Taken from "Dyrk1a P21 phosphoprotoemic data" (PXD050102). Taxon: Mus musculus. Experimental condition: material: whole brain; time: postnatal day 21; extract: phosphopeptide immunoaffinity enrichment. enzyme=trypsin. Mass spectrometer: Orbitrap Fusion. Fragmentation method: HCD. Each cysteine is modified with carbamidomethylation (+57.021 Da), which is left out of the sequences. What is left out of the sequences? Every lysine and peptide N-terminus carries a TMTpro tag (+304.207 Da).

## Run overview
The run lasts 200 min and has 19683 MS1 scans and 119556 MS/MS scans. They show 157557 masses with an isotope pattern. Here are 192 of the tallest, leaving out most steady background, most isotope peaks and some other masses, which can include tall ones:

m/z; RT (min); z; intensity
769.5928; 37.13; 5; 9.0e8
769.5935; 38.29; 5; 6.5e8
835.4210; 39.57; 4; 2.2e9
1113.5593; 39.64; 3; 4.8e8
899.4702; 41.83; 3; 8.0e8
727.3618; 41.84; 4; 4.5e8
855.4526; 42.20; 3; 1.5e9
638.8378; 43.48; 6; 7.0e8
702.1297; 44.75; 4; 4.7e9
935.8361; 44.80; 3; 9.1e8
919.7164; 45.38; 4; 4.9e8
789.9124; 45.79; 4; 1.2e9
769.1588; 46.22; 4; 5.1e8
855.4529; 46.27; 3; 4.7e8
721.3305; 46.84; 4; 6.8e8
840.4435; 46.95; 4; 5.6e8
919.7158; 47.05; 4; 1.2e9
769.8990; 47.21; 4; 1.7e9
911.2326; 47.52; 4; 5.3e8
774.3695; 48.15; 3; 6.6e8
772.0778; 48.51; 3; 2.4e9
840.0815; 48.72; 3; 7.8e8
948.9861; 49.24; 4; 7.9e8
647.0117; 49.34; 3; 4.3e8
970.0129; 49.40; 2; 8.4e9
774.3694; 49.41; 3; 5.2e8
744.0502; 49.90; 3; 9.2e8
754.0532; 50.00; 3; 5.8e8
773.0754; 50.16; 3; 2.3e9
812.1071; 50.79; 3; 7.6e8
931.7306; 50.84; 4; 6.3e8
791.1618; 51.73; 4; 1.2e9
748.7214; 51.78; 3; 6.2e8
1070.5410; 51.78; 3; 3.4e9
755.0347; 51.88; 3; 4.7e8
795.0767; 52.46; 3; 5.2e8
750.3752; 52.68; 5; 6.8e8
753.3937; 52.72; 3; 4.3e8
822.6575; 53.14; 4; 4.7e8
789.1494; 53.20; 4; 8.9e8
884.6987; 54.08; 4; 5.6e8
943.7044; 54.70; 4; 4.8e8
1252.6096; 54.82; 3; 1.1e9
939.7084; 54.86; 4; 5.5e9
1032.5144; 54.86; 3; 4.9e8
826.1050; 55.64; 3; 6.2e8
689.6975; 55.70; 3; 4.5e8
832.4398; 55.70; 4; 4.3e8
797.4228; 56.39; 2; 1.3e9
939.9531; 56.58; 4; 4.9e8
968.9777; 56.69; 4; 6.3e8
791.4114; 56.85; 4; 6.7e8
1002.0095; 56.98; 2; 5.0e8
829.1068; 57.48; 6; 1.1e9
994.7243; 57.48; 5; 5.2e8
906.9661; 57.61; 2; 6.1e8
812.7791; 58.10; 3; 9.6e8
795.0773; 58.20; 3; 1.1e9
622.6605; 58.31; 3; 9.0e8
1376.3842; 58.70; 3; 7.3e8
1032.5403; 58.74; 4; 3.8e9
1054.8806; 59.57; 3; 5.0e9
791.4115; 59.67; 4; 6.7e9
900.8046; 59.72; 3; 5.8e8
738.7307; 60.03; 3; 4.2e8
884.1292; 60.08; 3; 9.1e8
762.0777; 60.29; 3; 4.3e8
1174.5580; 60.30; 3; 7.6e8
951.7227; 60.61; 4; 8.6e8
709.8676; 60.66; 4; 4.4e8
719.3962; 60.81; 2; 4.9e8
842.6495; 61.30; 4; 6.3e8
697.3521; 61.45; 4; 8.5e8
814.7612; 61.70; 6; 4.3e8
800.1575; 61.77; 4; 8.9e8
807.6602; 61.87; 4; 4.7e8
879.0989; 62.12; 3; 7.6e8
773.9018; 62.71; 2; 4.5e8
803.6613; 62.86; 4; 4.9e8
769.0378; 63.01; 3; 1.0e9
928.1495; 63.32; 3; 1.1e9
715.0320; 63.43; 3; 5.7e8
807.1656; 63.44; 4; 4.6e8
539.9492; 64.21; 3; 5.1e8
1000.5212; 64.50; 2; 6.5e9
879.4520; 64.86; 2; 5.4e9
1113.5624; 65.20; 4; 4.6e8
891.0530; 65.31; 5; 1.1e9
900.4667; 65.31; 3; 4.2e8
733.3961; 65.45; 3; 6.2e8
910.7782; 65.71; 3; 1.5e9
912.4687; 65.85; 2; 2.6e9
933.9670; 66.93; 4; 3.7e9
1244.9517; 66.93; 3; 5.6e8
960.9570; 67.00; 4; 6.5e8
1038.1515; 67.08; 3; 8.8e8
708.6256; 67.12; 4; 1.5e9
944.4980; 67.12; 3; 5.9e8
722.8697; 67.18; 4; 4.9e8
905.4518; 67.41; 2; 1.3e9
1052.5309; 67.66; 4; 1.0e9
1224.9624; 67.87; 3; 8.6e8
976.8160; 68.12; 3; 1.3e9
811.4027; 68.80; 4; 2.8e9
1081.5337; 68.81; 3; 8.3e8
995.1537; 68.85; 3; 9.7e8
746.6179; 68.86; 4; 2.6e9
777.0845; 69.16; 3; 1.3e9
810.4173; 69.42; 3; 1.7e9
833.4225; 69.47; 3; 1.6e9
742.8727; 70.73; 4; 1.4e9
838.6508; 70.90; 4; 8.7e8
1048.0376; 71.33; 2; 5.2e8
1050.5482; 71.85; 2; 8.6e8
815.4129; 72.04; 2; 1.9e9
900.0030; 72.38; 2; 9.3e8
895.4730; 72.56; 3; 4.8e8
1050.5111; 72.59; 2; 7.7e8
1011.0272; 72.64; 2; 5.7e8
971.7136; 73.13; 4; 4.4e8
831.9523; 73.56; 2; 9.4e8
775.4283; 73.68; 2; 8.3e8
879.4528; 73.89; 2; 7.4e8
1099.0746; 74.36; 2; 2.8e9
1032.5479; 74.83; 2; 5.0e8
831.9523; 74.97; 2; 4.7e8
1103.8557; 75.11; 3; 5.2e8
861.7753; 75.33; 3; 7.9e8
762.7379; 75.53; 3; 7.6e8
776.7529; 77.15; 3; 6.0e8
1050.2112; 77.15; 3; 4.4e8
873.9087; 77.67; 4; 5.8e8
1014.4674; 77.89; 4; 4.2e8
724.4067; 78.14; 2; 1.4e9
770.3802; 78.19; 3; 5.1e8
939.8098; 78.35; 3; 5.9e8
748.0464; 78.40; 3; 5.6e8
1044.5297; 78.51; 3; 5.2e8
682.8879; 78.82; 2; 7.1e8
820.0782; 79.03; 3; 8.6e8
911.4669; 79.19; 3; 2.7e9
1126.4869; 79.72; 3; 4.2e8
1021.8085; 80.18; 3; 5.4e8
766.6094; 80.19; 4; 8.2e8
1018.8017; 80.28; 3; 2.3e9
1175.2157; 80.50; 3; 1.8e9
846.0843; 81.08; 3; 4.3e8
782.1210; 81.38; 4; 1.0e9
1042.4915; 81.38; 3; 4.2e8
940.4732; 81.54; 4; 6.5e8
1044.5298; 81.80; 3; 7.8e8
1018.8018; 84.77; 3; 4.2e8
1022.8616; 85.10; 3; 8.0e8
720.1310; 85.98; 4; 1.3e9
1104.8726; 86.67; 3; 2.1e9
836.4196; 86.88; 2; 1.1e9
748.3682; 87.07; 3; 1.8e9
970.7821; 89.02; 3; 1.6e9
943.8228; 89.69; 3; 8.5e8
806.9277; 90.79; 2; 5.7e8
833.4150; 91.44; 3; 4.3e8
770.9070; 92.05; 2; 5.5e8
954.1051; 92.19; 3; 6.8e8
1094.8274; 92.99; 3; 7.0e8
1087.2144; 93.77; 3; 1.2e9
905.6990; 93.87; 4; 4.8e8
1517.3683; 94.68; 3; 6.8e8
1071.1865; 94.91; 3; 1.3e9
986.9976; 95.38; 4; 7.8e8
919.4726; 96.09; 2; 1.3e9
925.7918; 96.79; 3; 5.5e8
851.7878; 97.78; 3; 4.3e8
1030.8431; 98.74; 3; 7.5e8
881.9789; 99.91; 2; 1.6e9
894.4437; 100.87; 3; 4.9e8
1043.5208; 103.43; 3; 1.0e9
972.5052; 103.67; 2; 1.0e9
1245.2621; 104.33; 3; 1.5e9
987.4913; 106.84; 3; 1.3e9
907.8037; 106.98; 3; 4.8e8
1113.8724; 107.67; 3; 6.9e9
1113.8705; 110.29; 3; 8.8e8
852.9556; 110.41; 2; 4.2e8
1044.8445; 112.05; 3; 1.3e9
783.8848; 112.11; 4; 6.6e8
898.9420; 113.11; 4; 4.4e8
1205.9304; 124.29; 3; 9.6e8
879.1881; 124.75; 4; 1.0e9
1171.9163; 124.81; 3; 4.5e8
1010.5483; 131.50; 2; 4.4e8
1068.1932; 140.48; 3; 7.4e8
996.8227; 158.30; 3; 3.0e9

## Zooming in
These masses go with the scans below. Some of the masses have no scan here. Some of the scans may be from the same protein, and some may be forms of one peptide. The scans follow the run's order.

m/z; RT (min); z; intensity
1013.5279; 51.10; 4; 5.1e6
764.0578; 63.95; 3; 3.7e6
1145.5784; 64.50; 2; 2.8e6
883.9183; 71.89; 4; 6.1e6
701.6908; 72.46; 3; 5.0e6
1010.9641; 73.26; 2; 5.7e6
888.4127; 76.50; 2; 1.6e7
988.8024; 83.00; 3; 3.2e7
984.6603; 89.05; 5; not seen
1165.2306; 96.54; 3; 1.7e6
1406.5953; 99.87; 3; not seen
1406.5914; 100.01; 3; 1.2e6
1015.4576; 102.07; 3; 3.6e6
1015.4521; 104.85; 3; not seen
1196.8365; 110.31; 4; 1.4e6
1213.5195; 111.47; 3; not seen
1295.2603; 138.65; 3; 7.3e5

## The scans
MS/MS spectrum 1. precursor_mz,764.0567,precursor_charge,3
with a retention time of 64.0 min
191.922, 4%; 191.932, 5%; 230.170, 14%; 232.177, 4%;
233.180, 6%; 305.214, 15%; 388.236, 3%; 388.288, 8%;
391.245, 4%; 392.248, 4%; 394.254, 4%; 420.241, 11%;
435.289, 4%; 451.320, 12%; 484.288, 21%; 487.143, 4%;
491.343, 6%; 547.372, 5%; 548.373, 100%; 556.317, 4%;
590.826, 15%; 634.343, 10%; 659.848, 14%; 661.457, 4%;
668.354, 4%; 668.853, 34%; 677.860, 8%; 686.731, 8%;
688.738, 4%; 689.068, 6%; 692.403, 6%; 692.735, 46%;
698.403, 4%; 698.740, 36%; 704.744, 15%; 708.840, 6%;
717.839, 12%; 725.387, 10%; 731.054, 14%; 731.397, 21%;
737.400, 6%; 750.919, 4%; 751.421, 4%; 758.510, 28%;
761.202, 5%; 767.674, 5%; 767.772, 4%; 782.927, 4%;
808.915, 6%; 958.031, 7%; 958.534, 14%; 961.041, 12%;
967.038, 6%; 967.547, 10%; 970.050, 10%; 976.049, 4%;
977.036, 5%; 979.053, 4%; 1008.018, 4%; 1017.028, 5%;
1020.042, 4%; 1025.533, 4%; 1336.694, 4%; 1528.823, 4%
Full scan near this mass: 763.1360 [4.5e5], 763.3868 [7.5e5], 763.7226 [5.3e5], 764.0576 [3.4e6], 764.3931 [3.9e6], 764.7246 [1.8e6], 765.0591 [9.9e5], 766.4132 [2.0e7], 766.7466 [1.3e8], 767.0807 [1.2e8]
Best match: DKDSGS(+79.97)SS(+79.97)PLPK 0.85; else DKDSGSS(+79.97)S(+79.97)PLPK 0.05
Same sequence; the site is what is uncertain.
From: Glucocorticoid-induced transcript 1 protein (Glcci1, Q8K3I9)
Annotation for the first candidate: 305.21 tag ion, 392.25 a1, 420.24 b1, 451.32 y1, 484.29 b3²⁺, 548.37 y2, 556.32 b5²⁺, 590.83 b6-H3PO4²⁺, 634.34 b7-H3PO4²⁺, 661.46 y3, 717.84 b8-H3PO4²⁺, 731.40 precursor-H3PO4³⁺, 758.51 y4

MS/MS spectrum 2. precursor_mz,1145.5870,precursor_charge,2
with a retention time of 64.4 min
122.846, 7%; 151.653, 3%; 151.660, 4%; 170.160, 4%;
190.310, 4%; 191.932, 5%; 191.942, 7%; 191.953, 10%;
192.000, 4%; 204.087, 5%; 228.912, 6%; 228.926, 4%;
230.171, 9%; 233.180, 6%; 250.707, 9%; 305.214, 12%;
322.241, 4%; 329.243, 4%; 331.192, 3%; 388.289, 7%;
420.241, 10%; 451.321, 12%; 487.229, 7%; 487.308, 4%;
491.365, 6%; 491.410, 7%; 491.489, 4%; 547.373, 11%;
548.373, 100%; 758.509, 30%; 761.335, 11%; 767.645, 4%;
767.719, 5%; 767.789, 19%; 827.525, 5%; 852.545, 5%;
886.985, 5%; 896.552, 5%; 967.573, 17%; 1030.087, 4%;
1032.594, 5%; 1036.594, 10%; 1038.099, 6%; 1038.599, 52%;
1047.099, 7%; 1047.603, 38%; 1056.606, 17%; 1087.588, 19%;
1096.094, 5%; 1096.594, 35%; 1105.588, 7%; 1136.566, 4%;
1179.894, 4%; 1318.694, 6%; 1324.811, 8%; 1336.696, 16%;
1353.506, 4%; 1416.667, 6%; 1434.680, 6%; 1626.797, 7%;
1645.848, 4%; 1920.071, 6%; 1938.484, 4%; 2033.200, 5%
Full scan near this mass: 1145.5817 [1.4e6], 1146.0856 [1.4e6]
Same neutral mass as scan 1, at another charge and at about the same time. A modification may sit on another residue here, which would move the fragments between the two sites. The peaks in common include that scan's b1, y1, y2 and y4.
Best match: DKDS(+79.97)GSSS(+79.97)PLPK 0.55; else DKDSGSS(+79.97)S(+79.97)PLPK 0.20; else DKDSGS(+79.97)SS(+79.97)PLPK 0.15
Same sequence; the site is what is uncertain.
From: Glucocorticoid-induced transcript 1 protein (Glcci1, Q8K3I9)
Annotation for the first candidate: 305.21 tag ion, 420.24 b1, 451.32 y1, 548.37 y2, 758.51 y4, 827.53 y5-H3PO4, 852.55 b2, 886.99 y11-H3PO4²⁺, 967.57 b3, 1036.59 b4-H3PO4, 1096.59 precursor-H3PO4²⁺, 1136.57 precursor-H2O²⁺, 1434.68 b8-H3PO4

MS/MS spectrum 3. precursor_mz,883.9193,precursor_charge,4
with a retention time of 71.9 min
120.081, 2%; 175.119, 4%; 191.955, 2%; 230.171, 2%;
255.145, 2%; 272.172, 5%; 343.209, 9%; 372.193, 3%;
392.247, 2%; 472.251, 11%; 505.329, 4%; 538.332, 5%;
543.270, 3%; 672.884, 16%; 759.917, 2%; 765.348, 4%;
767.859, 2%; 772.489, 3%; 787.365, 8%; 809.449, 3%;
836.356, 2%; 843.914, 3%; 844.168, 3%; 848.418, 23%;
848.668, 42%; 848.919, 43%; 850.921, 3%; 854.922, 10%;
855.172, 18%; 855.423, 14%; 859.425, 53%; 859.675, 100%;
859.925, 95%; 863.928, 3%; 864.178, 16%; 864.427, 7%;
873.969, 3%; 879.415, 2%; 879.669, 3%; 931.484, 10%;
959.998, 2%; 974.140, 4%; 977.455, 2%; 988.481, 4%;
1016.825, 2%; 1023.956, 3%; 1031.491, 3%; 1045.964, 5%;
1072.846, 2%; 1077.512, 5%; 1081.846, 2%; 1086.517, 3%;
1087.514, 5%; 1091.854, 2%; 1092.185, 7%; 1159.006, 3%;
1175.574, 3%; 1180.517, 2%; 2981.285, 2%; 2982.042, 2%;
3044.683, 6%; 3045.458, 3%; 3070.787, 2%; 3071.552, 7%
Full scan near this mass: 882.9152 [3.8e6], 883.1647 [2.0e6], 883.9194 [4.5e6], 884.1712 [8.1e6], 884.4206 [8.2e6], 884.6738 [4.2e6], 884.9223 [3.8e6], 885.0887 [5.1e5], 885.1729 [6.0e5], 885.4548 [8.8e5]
Best match: SLPAVFRPGDSSVEDGQSSEATTS(+79.97)RDEAPR 0.45; else SLPAVFRPGDSSVEDGQSSEAT(+79.97)TSRDEAPR 0.20; else SLPAVFRPGDSSVEDGQSSEATT(+79.97)SRDEAPR 0.15; else SLPAVFRPGDSSVEDGQSS(+79.97)EATTSRDEAPR 0.10
Same sequence; the site is what is uncertain.
From: Small G protein signaling modulator 1 (Sgsm1, Q8BPQ7)
Annotation for the first candidate: 120.08 imm(F), 175.12 y1, 255.15 y2-NH3, 272.17 y2, 343.21 y3, 372.19 y6²⁺, 392.25 b1, 472.25 y4, 505.33 b2, 538.33 b7²⁺, 543.27 y10-H3PO4²⁺, 672.88 b10²⁺, 759.92 b12²⁺, 772.49 b5, 787.37 y15-H3PO4²⁺, 809.45 b13²⁺, 836.36 y15²⁺, 859.43 precursor-H3PO4⁴⁺, 859.68 precursor-H3PO4⁴⁺ 13C, 859.93 precursor-H3PO4⁴⁺ 13C2, 873.97 b14²⁺, 879.42 precursor-H2O⁴⁺, 879.67 precursor-NH3⁴⁺, 931.48 b15²⁺, 960.00 b16²⁺, 1045.96 y20-H3PO4²⁺, 1175.57 b20²⁺, 1180.52 y23-H3PO4²⁺

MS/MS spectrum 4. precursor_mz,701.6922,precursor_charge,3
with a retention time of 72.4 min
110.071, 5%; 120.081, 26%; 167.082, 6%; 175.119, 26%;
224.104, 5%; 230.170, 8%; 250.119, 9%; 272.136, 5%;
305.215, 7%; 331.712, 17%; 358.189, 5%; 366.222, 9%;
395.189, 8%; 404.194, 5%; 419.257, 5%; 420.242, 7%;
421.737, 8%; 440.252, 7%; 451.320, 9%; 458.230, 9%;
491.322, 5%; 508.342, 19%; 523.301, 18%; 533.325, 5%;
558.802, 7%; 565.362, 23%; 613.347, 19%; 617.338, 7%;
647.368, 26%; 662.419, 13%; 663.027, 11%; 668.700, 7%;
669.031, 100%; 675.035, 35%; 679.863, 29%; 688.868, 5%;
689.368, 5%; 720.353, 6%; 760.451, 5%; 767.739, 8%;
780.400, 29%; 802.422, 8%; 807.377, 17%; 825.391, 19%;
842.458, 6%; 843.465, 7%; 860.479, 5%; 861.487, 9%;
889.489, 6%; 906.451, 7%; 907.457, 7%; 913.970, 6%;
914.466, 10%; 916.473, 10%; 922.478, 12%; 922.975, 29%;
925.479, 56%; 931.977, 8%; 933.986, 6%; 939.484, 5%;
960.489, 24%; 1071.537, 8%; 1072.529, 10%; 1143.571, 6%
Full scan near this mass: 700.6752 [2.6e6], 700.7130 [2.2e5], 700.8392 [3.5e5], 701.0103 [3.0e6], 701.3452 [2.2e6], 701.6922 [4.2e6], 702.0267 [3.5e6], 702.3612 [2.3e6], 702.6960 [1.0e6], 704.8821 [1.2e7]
Best match: NLDIERPT(+79.97)YTNLNR 0.99
From: Tubulin alpha-1A chain (Tuba1a, P68369) (or a close relative)
Annotation: 175.12 y1, 272.14 y2-NH3, 305.22 tag ion, 419.26 b1, 523.30 b6²⁺, 558.80 y9-H3PO4²⁺, 613.35 b8-H3PO4²⁺, 617.34 y5, 647.37 b3, 669.03 precursor-H3PO4³⁺, 679.86 y11-H3PO4²⁺, 760.45 b4, 780.40 y6, 802.42 b11-H3PO4²⁺, 889.49 b5, 960.49 y8-H3PO4

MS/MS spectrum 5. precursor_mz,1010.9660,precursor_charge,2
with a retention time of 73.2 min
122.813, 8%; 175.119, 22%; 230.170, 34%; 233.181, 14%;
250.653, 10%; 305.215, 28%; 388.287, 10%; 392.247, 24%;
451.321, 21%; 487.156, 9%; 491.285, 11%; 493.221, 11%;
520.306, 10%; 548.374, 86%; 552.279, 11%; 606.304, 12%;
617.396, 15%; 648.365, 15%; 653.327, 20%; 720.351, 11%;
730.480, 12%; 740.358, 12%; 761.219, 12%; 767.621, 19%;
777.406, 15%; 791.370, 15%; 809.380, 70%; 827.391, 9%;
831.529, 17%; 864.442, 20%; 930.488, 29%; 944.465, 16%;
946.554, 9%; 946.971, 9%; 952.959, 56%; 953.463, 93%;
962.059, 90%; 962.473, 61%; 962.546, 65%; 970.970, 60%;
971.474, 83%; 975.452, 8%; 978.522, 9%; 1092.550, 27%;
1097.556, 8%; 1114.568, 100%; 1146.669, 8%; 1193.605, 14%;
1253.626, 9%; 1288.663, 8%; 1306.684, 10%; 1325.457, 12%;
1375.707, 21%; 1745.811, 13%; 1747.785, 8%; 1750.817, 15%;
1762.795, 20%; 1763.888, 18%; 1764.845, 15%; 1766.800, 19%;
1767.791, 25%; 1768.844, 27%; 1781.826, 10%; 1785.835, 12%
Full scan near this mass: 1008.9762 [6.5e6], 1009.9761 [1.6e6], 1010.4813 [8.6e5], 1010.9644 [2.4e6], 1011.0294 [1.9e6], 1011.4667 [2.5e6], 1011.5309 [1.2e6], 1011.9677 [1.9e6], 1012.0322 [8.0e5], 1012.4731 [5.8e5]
Best match: SCTSS(+79.97)PSPLNLCSAR 0.95
From: Zinc finger E-box-binding homeobox 1 (Zeb1, Q64318)
Annotation: 175.12 y1, 305.22 tag ion, 392.25 b1, 493.22 y4, 552.28 b2, 606.30 y5, 653.33 b3, 720.35 y6, 740.36 b4, 809.38 b5-H3PO4, 930.49 y8, 1114.57 y10

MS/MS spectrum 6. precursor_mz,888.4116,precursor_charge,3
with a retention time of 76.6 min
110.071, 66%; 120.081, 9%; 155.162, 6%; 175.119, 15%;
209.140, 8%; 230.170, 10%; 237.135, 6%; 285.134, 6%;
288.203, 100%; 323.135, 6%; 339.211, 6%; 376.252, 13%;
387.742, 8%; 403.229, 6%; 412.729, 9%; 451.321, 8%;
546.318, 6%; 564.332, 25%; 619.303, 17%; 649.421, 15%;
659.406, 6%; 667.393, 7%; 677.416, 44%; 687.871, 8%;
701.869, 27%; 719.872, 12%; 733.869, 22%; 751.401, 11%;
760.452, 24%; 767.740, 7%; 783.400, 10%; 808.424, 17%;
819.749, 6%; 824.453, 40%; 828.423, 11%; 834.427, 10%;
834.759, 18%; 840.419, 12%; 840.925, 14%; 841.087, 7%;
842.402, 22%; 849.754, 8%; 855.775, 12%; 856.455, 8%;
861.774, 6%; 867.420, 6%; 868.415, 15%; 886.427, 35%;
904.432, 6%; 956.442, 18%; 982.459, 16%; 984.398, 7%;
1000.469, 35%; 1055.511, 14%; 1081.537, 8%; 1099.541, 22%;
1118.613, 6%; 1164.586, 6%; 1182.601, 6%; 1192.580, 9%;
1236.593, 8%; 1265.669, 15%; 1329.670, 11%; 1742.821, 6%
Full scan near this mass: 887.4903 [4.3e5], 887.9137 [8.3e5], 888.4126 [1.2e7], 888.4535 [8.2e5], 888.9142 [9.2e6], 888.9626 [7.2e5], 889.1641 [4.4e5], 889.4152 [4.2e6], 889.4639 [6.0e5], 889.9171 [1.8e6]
Best match: ASTIM(+15.99)PSSSFHVNPTS(+79.97)SEDLR 0.85; else ASTIM(+15.99)PSSSFHVNPT(+79.97)SSEDLR 0.10
Same sequence; the site is what is uncertain.
From: Rab11 family-interacting protein 2 (Rab11fip2, G3XA57)
Annotation for the first candidate: 110.07 imm(H), 120.08 imm(F), 175.12 y1, 209.14 internal HV-CO, 237.14 internal HV, 285.13 internal FH, 288.20 y2, 376.25 b1, 403.23 y3, 546.32 b3-H2O, 564.33 b3, 619.30 y5, 649.42 a4, 659.41 b4-H2O, 677.42 b4, 733.87 b11²⁺, 760.45 b5-CH4SO, 783.40 b12²⁺, 824.45 b5, 840.42 b13²⁺, 840.93 b13²⁺ 13C, 886.43 y8-H3PO4, 984.40 y8, 1000.47 y9-H3PO4, 1099.54 y10-H3PO4, 1164.59 b9-H2O, 1182.60 b9, 1236.59 y11-H3PO4, 1265.67 b10-CH4SO, 1329.67 b10

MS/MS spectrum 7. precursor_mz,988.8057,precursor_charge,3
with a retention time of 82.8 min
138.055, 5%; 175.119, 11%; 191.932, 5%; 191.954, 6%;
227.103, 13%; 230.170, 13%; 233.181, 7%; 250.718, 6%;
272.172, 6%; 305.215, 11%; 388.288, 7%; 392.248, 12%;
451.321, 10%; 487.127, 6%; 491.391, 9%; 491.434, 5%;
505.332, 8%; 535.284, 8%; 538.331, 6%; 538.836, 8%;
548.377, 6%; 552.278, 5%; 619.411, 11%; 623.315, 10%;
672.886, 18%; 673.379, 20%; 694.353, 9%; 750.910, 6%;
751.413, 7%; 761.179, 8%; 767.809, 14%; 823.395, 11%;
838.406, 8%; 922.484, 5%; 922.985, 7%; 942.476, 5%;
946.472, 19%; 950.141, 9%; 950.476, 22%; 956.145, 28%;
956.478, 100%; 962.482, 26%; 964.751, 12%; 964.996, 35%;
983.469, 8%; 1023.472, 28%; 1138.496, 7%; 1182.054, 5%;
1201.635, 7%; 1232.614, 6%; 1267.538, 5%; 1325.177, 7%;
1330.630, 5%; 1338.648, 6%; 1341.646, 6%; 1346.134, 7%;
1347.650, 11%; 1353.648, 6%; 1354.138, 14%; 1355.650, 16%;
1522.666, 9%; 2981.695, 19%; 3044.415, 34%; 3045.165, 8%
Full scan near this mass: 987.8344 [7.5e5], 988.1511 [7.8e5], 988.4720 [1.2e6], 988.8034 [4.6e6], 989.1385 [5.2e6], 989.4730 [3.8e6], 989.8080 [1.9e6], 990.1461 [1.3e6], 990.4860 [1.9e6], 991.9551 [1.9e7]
Best match: SLPAVFRPGDSS(+79.97)VEDGQSSEATTSR 0.55; else SLPAVFRPGDS(+79.97)SVEDGQSSEATTSR 0.35
Same sequence; the site is what is uncertain.
From: Small G protein signaling modulator 1 (Sgsm1, Q8BPQ7)
Annotation for the first candidate: 175.12 y1, 305.22 tag ion, 392.25 b1, 505.33 b2, 535.28 y5, 538.33 b7²⁺, 672.89 b10²⁺, 750.91 b12-H3PO4²⁺, 751.41 b12-H3PO4²⁺ 13C, 922.48 b15-H3PO4²⁺, 922.99 b15-H3PO4²⁺ 13C, 956.15 precursor-H3PO4³⁺, 1023.47 y10, 1138.50 y11, 1267.54 y12, 1522.67 y15-H3PO4

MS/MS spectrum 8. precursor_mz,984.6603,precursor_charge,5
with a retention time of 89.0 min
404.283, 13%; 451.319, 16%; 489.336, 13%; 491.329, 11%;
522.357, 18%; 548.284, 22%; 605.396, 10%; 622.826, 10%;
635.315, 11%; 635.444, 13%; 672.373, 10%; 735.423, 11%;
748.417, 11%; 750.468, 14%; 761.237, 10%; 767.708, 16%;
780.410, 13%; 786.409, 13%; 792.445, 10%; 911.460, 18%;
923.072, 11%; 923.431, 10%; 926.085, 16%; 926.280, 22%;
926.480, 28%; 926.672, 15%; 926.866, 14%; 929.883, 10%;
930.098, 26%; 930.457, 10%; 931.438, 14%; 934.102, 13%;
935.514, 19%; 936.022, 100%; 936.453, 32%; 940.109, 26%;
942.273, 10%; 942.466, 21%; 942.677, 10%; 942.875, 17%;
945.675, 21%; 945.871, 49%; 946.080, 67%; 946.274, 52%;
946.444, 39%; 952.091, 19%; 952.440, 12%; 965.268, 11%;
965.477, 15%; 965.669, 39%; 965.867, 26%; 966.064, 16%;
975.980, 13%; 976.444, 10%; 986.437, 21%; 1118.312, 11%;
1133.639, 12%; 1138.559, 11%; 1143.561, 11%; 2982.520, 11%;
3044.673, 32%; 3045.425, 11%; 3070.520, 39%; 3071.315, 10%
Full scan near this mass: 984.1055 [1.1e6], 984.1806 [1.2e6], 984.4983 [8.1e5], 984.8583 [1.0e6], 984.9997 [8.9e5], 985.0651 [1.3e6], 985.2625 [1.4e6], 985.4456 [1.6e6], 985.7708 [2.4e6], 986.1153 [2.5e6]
Best match: unidentified

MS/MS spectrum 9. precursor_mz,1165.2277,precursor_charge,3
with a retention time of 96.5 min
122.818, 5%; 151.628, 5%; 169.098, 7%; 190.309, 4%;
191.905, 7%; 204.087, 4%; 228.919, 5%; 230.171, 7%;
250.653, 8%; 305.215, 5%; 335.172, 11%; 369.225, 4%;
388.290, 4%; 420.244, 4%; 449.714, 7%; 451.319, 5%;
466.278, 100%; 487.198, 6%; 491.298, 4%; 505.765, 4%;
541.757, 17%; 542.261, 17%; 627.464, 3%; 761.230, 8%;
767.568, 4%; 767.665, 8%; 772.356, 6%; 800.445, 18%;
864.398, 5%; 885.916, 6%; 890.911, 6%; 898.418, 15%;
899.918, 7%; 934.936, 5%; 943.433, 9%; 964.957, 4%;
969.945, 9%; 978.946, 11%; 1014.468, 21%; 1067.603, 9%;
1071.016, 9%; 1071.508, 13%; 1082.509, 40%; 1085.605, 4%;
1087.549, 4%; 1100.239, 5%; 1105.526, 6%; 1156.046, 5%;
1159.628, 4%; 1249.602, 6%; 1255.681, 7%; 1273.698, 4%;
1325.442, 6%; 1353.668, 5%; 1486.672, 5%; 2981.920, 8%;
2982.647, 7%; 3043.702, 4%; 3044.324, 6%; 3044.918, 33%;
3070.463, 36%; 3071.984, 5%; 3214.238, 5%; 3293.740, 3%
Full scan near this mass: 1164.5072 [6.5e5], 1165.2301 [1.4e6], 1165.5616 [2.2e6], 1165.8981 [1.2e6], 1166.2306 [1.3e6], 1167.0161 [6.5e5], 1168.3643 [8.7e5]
Best match: DRDFEDPYSGGPSASAALSTPAVPGPT(+79.97)PPPR 0.90
From: Src homology 2 domain containing F (Shf, A2AQ87)
Annotation: 169.10 internal PA, 305.22 tag ion, 369.23 y3, 420.24 b1, 449.71 y8²⁺, 466.28 y4, 541.76 b6²⁺, 542.26 b6²⁺ 13C, 772.36 b11²⁺, 800.45 y8-H3PO4, 864.40 b13²⁺, 890.91 b14-H2O²⁺, 898.42 y8, 899.92 b14²⁺, 943.43 b15²⁺, 969.95 b16-H2O²⁺, 978.95 b16²⁺, 1014.47 b17²⁺, 1067.60 y11-H3PO4, 1071.02 b18²⁺, 1082.51 b6, 1105.53 b19-H2O²⁺, 1156.05 b20-H2O²⁺, 1249.60 y12-NH3, 1255.68 y13-H3PO4, 1353.67 y13, 1486.67 b10

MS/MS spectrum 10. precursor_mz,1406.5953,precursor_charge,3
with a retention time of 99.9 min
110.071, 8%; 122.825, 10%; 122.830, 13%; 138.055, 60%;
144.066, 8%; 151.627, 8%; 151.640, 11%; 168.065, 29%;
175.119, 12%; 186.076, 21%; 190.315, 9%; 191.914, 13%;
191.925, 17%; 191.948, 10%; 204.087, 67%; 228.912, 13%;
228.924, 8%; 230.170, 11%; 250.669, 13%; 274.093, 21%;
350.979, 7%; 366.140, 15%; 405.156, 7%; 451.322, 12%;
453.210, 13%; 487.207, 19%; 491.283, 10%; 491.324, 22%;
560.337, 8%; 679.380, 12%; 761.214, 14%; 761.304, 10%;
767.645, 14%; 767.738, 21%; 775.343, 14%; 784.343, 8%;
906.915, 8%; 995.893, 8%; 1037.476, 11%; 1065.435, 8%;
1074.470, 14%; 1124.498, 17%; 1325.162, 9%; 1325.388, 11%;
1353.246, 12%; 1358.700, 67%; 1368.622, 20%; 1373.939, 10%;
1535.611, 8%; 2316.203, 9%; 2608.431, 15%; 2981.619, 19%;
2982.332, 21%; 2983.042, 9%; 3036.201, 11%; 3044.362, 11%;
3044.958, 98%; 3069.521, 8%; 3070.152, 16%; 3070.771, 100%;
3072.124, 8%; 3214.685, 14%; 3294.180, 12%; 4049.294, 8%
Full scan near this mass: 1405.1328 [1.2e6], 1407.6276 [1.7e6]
Best match: SSSCSSHSPCVSPFCPPESQDGS(+79.97)PCSTEDLLYDR at M+1 0.55
From: Glucocorticoid-induced transcript 1 protein (Glcci1, Q8K3I9), if the peptide is right
Annotation: 110.07 imm(H), 175.12 y1, 453.21 y3, 679.38 y5, 775.34 b12-H2O²⁺, 784.34 b12²⁺, 1037.48 b7, 1074.47 b17-H2O²⁺, 1124.50 b8, 1368.62 y11, 1535.61 y12

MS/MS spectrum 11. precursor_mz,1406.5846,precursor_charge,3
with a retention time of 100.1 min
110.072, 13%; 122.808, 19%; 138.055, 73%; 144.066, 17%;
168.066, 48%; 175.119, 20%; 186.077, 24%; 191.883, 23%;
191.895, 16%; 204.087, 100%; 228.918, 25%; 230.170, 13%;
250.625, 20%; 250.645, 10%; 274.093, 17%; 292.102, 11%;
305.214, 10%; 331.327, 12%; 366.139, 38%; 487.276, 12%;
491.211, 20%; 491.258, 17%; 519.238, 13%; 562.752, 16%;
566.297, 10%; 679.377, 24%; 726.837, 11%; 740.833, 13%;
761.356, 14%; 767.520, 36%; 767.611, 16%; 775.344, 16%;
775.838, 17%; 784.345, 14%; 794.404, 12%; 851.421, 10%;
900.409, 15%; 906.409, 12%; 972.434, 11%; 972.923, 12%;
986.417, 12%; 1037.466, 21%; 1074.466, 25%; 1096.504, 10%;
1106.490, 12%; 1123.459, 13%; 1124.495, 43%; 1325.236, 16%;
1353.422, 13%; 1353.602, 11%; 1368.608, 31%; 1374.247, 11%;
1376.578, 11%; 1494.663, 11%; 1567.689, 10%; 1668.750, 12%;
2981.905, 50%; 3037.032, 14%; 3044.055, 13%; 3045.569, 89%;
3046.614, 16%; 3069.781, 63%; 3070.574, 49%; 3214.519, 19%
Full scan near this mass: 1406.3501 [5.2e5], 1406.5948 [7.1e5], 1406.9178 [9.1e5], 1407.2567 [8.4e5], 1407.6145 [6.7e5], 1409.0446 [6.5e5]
Best match: SSSCSSHSPCVSPFCPPESQDGS(+79.97)PCSTEDLLYDR at M+1 0.85
From: Glucocorticoid-induced transcript 1 protein (Glcci1, Q8K3I9)
Annotation: 110.07 imm(H), 175.12 y1, 305.21 tag ion, 519.24 b7²⁺, 562.75 b8²⁺, 566.30 y4, 679.38 y5, 740.83 b11²⁺, 775.34 b12-H2O²⁺, 784.35 b12²⁺, 794.40 y6, 900.41 b6, 906.41 b14²⁺, 986.42 b15²⁺, 1037.47 b7, 1074.47 b17-H2O²⁺, 1096.50 a8, 1106.49 b8-H2O, 1123.46 y19²⁺, 1124.50 b8, 1368.61 y11, 1494.66 y13-H3PO4, 1567.69 b12

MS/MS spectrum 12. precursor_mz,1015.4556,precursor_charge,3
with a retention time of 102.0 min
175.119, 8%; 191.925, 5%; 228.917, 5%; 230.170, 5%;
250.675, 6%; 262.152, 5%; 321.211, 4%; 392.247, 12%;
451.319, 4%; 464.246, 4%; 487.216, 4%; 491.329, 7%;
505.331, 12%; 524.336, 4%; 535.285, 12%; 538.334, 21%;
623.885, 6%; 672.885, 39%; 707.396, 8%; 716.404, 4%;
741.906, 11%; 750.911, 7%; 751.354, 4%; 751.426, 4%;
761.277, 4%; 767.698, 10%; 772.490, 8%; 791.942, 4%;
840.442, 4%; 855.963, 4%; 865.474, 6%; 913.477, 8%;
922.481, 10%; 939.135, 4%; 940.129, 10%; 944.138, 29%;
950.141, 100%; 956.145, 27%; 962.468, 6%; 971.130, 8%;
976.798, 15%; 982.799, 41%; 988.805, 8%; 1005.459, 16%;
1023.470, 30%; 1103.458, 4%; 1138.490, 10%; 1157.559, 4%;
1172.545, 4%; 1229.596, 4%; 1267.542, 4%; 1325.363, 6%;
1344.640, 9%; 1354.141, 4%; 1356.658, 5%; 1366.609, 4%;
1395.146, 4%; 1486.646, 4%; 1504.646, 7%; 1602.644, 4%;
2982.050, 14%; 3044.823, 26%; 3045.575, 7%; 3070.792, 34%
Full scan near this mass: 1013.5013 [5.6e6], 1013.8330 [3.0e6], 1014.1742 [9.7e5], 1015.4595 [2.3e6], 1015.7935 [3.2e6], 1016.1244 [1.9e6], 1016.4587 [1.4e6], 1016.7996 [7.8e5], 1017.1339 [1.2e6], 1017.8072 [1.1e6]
Best match: SLPAVFRPGDS(+79.97)S(+79.97)VEDGQSSEATTSR 0.99
From: Small G protein signaling modulator 1 (Sgsm1, Q8BPQ7)
Annotation: 175.12 y1, 262.15 y2, 392.25 b1, 464.25 y4, 505.33 b2, 535.29 y5, 538.33 b7²⁺, 672.89 b10²⁺, 707.40 b11-H3PO4²⁺, 751.35 y7, 772.49 b5, 962.47 b15-H3PO4²⁺, 982.80 precursor-H3PO4³⁺, 1005.46 y10-H2O, 1023.47 y10, 1138.49 y11, 1267.54 y12, 1366.61 y13, 1602.64 y15-H3PO4

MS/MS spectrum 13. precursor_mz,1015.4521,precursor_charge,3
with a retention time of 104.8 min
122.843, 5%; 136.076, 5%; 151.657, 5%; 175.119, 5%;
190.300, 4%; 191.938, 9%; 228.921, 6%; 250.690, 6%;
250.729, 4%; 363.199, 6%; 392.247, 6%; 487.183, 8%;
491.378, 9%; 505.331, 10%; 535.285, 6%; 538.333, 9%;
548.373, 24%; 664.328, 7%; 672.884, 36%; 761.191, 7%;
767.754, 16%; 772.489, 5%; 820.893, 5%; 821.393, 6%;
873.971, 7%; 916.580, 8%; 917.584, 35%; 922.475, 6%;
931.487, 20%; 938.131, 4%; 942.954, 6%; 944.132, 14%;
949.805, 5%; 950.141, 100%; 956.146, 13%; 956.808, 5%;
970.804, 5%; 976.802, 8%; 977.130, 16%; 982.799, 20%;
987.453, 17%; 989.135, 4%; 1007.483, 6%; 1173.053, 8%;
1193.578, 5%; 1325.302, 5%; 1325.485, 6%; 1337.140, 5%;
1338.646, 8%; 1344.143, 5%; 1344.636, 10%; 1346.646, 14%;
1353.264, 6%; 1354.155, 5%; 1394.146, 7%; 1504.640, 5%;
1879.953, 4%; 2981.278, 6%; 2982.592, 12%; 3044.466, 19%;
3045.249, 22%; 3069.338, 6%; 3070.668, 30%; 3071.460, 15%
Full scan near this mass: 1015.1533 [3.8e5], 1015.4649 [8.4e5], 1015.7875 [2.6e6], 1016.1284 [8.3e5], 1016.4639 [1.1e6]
The same precursor as scan 12, but 3 min later. A modification may sit on another residue here, which would move the fragments between the two sites. Shared peaks include scan 12's b1, b2, b5, b7²⁺, b10²⁺, y1 and y5.
Best match: SLPAVFRPGDSSVEDGQS(+79.97)S(+79.97)EATTSR 0.90
From: Small G protein signaling modulator 1 (Sgsm1, Q8BPQ7)
Annotation: 175.12 y1, 363.20 y3, 392.25 b1, 505.33 b2, 535.29 y5, 538.33 b7²⁺, 664.33 y6, 672.88 b10²⁺, 772.49 b5, 873.97 b14²⁺, 922.48 b15-H2O²⁺, 931.49 b15²⁺, 982.80 precursor-H3PO4³⁺

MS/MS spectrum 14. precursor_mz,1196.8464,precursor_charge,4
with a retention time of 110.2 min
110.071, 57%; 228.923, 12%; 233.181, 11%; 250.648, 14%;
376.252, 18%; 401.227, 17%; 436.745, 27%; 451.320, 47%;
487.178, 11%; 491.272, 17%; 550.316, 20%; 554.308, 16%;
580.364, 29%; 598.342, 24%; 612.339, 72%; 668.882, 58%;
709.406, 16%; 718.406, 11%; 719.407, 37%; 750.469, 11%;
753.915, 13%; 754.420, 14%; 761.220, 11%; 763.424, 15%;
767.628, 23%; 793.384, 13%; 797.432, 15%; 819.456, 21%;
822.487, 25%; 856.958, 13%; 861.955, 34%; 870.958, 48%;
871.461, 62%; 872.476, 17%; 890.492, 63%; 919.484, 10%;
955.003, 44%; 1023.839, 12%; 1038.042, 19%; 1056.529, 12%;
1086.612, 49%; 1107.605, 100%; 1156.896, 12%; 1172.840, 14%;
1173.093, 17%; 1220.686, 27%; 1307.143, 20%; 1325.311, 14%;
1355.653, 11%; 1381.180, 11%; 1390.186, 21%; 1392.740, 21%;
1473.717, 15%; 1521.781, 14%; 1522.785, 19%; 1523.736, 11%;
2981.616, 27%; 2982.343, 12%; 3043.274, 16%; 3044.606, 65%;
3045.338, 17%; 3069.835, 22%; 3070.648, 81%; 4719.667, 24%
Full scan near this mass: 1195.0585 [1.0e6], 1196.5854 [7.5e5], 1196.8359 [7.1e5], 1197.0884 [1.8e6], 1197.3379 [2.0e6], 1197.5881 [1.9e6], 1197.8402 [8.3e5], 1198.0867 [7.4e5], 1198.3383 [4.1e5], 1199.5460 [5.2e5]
Best match: ASSPATAPVHLTSSEPAPS(+79.97)PEIEEGHEAVEGDLPGMLEEK 0.90
From: Sorting nexin-19 (Snx19, Q6P4T1)
Annotation: 110.07 imm(H), 376.25 b1, 451.32 y1, 550.32 b3, 554.31 y7²⁺, 580.36 y2, 612.34 b10²⁺, 668.88 b11²⁺, 709.41 y3, 718.41 b5, 719.41 b12²⁺, 753.92 b13-H2O²⁺, 754.42 b13-H2O²⁺ 13C, 797.43 b14-H2O²⁺, 819.46 b6, 822.49 y4, 861.96 b15-H2O²⁺, 870.96 b15²⁺, 871.46 b15²⁺ 13C, 872.48 b7-H2O, 890.49 b7, 919.48 b16²⁺, 955.00 b17²⁺, 1038.04 b19-H3PO4²⁺, 1086.61 b9, 1107.61 y7, 1220.69 y8, 1392.74 y10, 1521.78 y11, 1522.79 y11 13C

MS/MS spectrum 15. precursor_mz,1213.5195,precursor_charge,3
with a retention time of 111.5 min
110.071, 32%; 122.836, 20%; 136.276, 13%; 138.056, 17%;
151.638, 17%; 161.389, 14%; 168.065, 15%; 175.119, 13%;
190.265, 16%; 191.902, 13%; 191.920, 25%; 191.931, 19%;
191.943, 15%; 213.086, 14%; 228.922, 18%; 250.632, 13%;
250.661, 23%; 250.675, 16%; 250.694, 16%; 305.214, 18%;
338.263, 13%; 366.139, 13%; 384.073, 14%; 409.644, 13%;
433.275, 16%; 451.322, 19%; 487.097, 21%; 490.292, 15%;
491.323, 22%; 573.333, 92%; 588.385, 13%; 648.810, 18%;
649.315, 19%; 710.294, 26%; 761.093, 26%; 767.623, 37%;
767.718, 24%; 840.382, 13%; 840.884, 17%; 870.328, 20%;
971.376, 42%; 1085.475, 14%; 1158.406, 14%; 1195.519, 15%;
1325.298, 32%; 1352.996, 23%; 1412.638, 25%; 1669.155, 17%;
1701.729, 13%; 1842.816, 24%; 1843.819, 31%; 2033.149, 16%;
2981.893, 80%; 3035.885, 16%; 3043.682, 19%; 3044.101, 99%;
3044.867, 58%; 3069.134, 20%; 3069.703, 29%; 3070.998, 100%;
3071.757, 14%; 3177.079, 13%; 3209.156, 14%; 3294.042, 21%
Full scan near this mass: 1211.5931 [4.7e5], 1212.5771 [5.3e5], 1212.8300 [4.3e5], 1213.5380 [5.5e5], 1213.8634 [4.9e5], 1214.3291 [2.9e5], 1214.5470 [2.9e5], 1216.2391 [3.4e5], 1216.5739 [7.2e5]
Best match: QGT(+79.97)PEASSHDEN(+0.98)GTPDAFSQLLTCPYCDR 0.60; else QGT(+79.97)PEASSHDENGTPDAFSQLLTCPYCDR at M+1 0.30
Either deamidation, or the instrument picked a heavier isotope.
From: Zinc finger E-box-binding homeobox 1 (Zeb1, Q64318)
Annotation for the first candidate: 110.07 imm(H), 175.12 y1, 305.21 tag ion, 433.28 b1, 490.29 b2, 573.33 b3-H3PO4, 648.81 b10-H3PO4²⁺, 649.32 b10-H3PO4²⁺ 13C, 710.29 y5, 870.33 y6, 971.38 y7, 1412.64 y11, 1842.82 y15, 1843.82 y15 13C

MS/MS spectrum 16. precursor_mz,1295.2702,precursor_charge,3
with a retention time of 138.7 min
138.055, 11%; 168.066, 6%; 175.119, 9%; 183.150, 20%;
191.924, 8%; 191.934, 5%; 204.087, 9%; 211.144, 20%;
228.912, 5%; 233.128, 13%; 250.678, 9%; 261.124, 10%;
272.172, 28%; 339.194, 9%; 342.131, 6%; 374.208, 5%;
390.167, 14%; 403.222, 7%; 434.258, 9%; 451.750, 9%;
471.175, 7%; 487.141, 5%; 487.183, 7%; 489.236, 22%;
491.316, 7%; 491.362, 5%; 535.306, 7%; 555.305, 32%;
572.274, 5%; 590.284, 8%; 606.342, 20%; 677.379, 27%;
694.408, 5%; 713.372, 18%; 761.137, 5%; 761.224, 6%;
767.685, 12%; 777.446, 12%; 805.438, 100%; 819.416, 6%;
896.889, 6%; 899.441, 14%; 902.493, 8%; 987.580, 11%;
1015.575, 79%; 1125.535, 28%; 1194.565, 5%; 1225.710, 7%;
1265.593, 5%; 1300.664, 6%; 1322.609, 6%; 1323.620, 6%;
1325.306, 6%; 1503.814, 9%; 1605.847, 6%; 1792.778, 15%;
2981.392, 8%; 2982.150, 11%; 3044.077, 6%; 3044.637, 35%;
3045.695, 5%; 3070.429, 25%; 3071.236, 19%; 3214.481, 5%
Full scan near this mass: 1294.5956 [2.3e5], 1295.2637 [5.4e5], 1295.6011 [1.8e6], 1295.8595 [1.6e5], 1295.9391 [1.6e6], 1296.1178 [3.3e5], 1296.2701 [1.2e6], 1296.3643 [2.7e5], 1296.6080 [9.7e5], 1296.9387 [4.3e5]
Best match: ETAAQPLPLYDTPYEPEDEGAS(+79.97)PEGEGTPWPR 0.90
From: Src homology 2 domain containing F (Shf, A2AQ87)
Annotation: 175.12 y1, 183.15 internal PL-CO, 211.14 internal PL, 233.13 internal PY-CO, 261.12 internal PY, 272.17 y2, 342.13 internal PED, 374.21 internal PLY, 390.17 internal PYE, 434.26 b1, 471.18 internal EPED, 489.24 internal PLYD, 535.31 b2, 555.31 y4, 590.28 internal PLYDT, 606.34 b3, 677.38 b4, 713.37 y6, 777.45 a5, 805.44 b5, 896.89 y17-H3PO4²⁺, 899.44 y8, 902.49 b6, 987.58 a7, 1015.58 b7, 1125.54 y10, 1194.57 y11-H3PO4, 1225.71 b9, 1265.59 y12-H3PO4, 1322.61 y13-H3PO4, 1323.62 y13-H3PO4 13C, 1503.81 b11, 1792.78 y17-H3PO4

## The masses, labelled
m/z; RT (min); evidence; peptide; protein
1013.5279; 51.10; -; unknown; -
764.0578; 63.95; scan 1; DKDSGS(+79.97)SS(+79.97)PLPK (site uncertain); Glcci1
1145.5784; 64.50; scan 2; DKDS(+79.97)GSSS(+79.97)PLPK (site uncertain); Glcci1
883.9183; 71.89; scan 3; SLPAVFRPGDSSVEDGQSSEATTS(+79.97)RDEAPR (site uncertain); Sgsm1
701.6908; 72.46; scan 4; NLDIERPT(+79.97)YTNLNR; Tuba1a (or a close relative)
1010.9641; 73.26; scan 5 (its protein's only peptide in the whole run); SCTSS(+79.97)PSPLNLCSAR; Zeb1 (rests on one peptide)
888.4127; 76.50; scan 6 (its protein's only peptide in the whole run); ASTIM(+15.99)PSSSFHVNPTS(+79.97)SEDLR (site uncertain); Rab11fip2 (rests on one peptide)
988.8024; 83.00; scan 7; SLPAVFRPGDSS(+79.97)VEDGQSSEATTSR (site uncertain); Sgsm1
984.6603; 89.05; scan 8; unknown; -
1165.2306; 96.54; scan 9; DRDFEDPYSGGPSASAALSTPAVPGPT(+79.97)PPPR; Shf
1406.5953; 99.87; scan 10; SSSCSSHSPCVSPFCPPESQDGS(+79.97)PCSTEDLLYDR at M+1 (uncertain); Glcci1, if the peptide is right
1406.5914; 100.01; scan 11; SSSCSSHSPCVSPFCPPESQDGS(+79.97)PCSTEDLLYDR at M+1; Glcci1
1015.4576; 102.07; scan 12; SLPAVFRPGDS(+79.97)S(+79.97)VEDGQSSEATTSR; Sgsm1
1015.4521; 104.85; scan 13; SLPAVFRPGDSSVEDGQS(+79.97)S(+79.97)EATTSR; Sgsm1
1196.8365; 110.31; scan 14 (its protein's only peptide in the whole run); ASSPATAPVHLTSSEPAPS(+79.97)PEIEEGHEAVEGDLPGMLEEK; Snx19 (rests on one peptide)
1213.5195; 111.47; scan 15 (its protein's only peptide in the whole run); QGT(+79.97)PEASSHDEN(+0.98)GTPDAFSQLLTCPYCDR (uncertain); Zeb1 (rests on one peptide)
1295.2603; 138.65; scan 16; ETAAQPLPLYDTPYEPEDEGAS(+79.97)PEGEGTPWPR; Shf

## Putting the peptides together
- Scans 1, 2 and 11: 2 peptides of Glucocorticoid-induced transcript 1 protein (Glcci1, Q8K3I9). These scans cover residues 347-392 of its 537 residues. Scan 10 may belong here too.
- Scans 3, 7, 12 and 13: 2 peptides of Small G protein signaling modulator 1 (Sgsm1, Q8BPQ7). These scans cover residues 744-773 of its 1093 residues.
- Scans 5 and 15: 2 peptides of Zinc finger E-box-binding homeobox 1 (Zeb1, Q64318). These scans cover residues 129-157 and 678-692 of its 1117 residues.
- Scans 9 and 16: 2 peptides of Src homology 2 domain containing F (Shf, A2AQ87). These scans cover residues 111-141 and 226-257 of its 446 residues.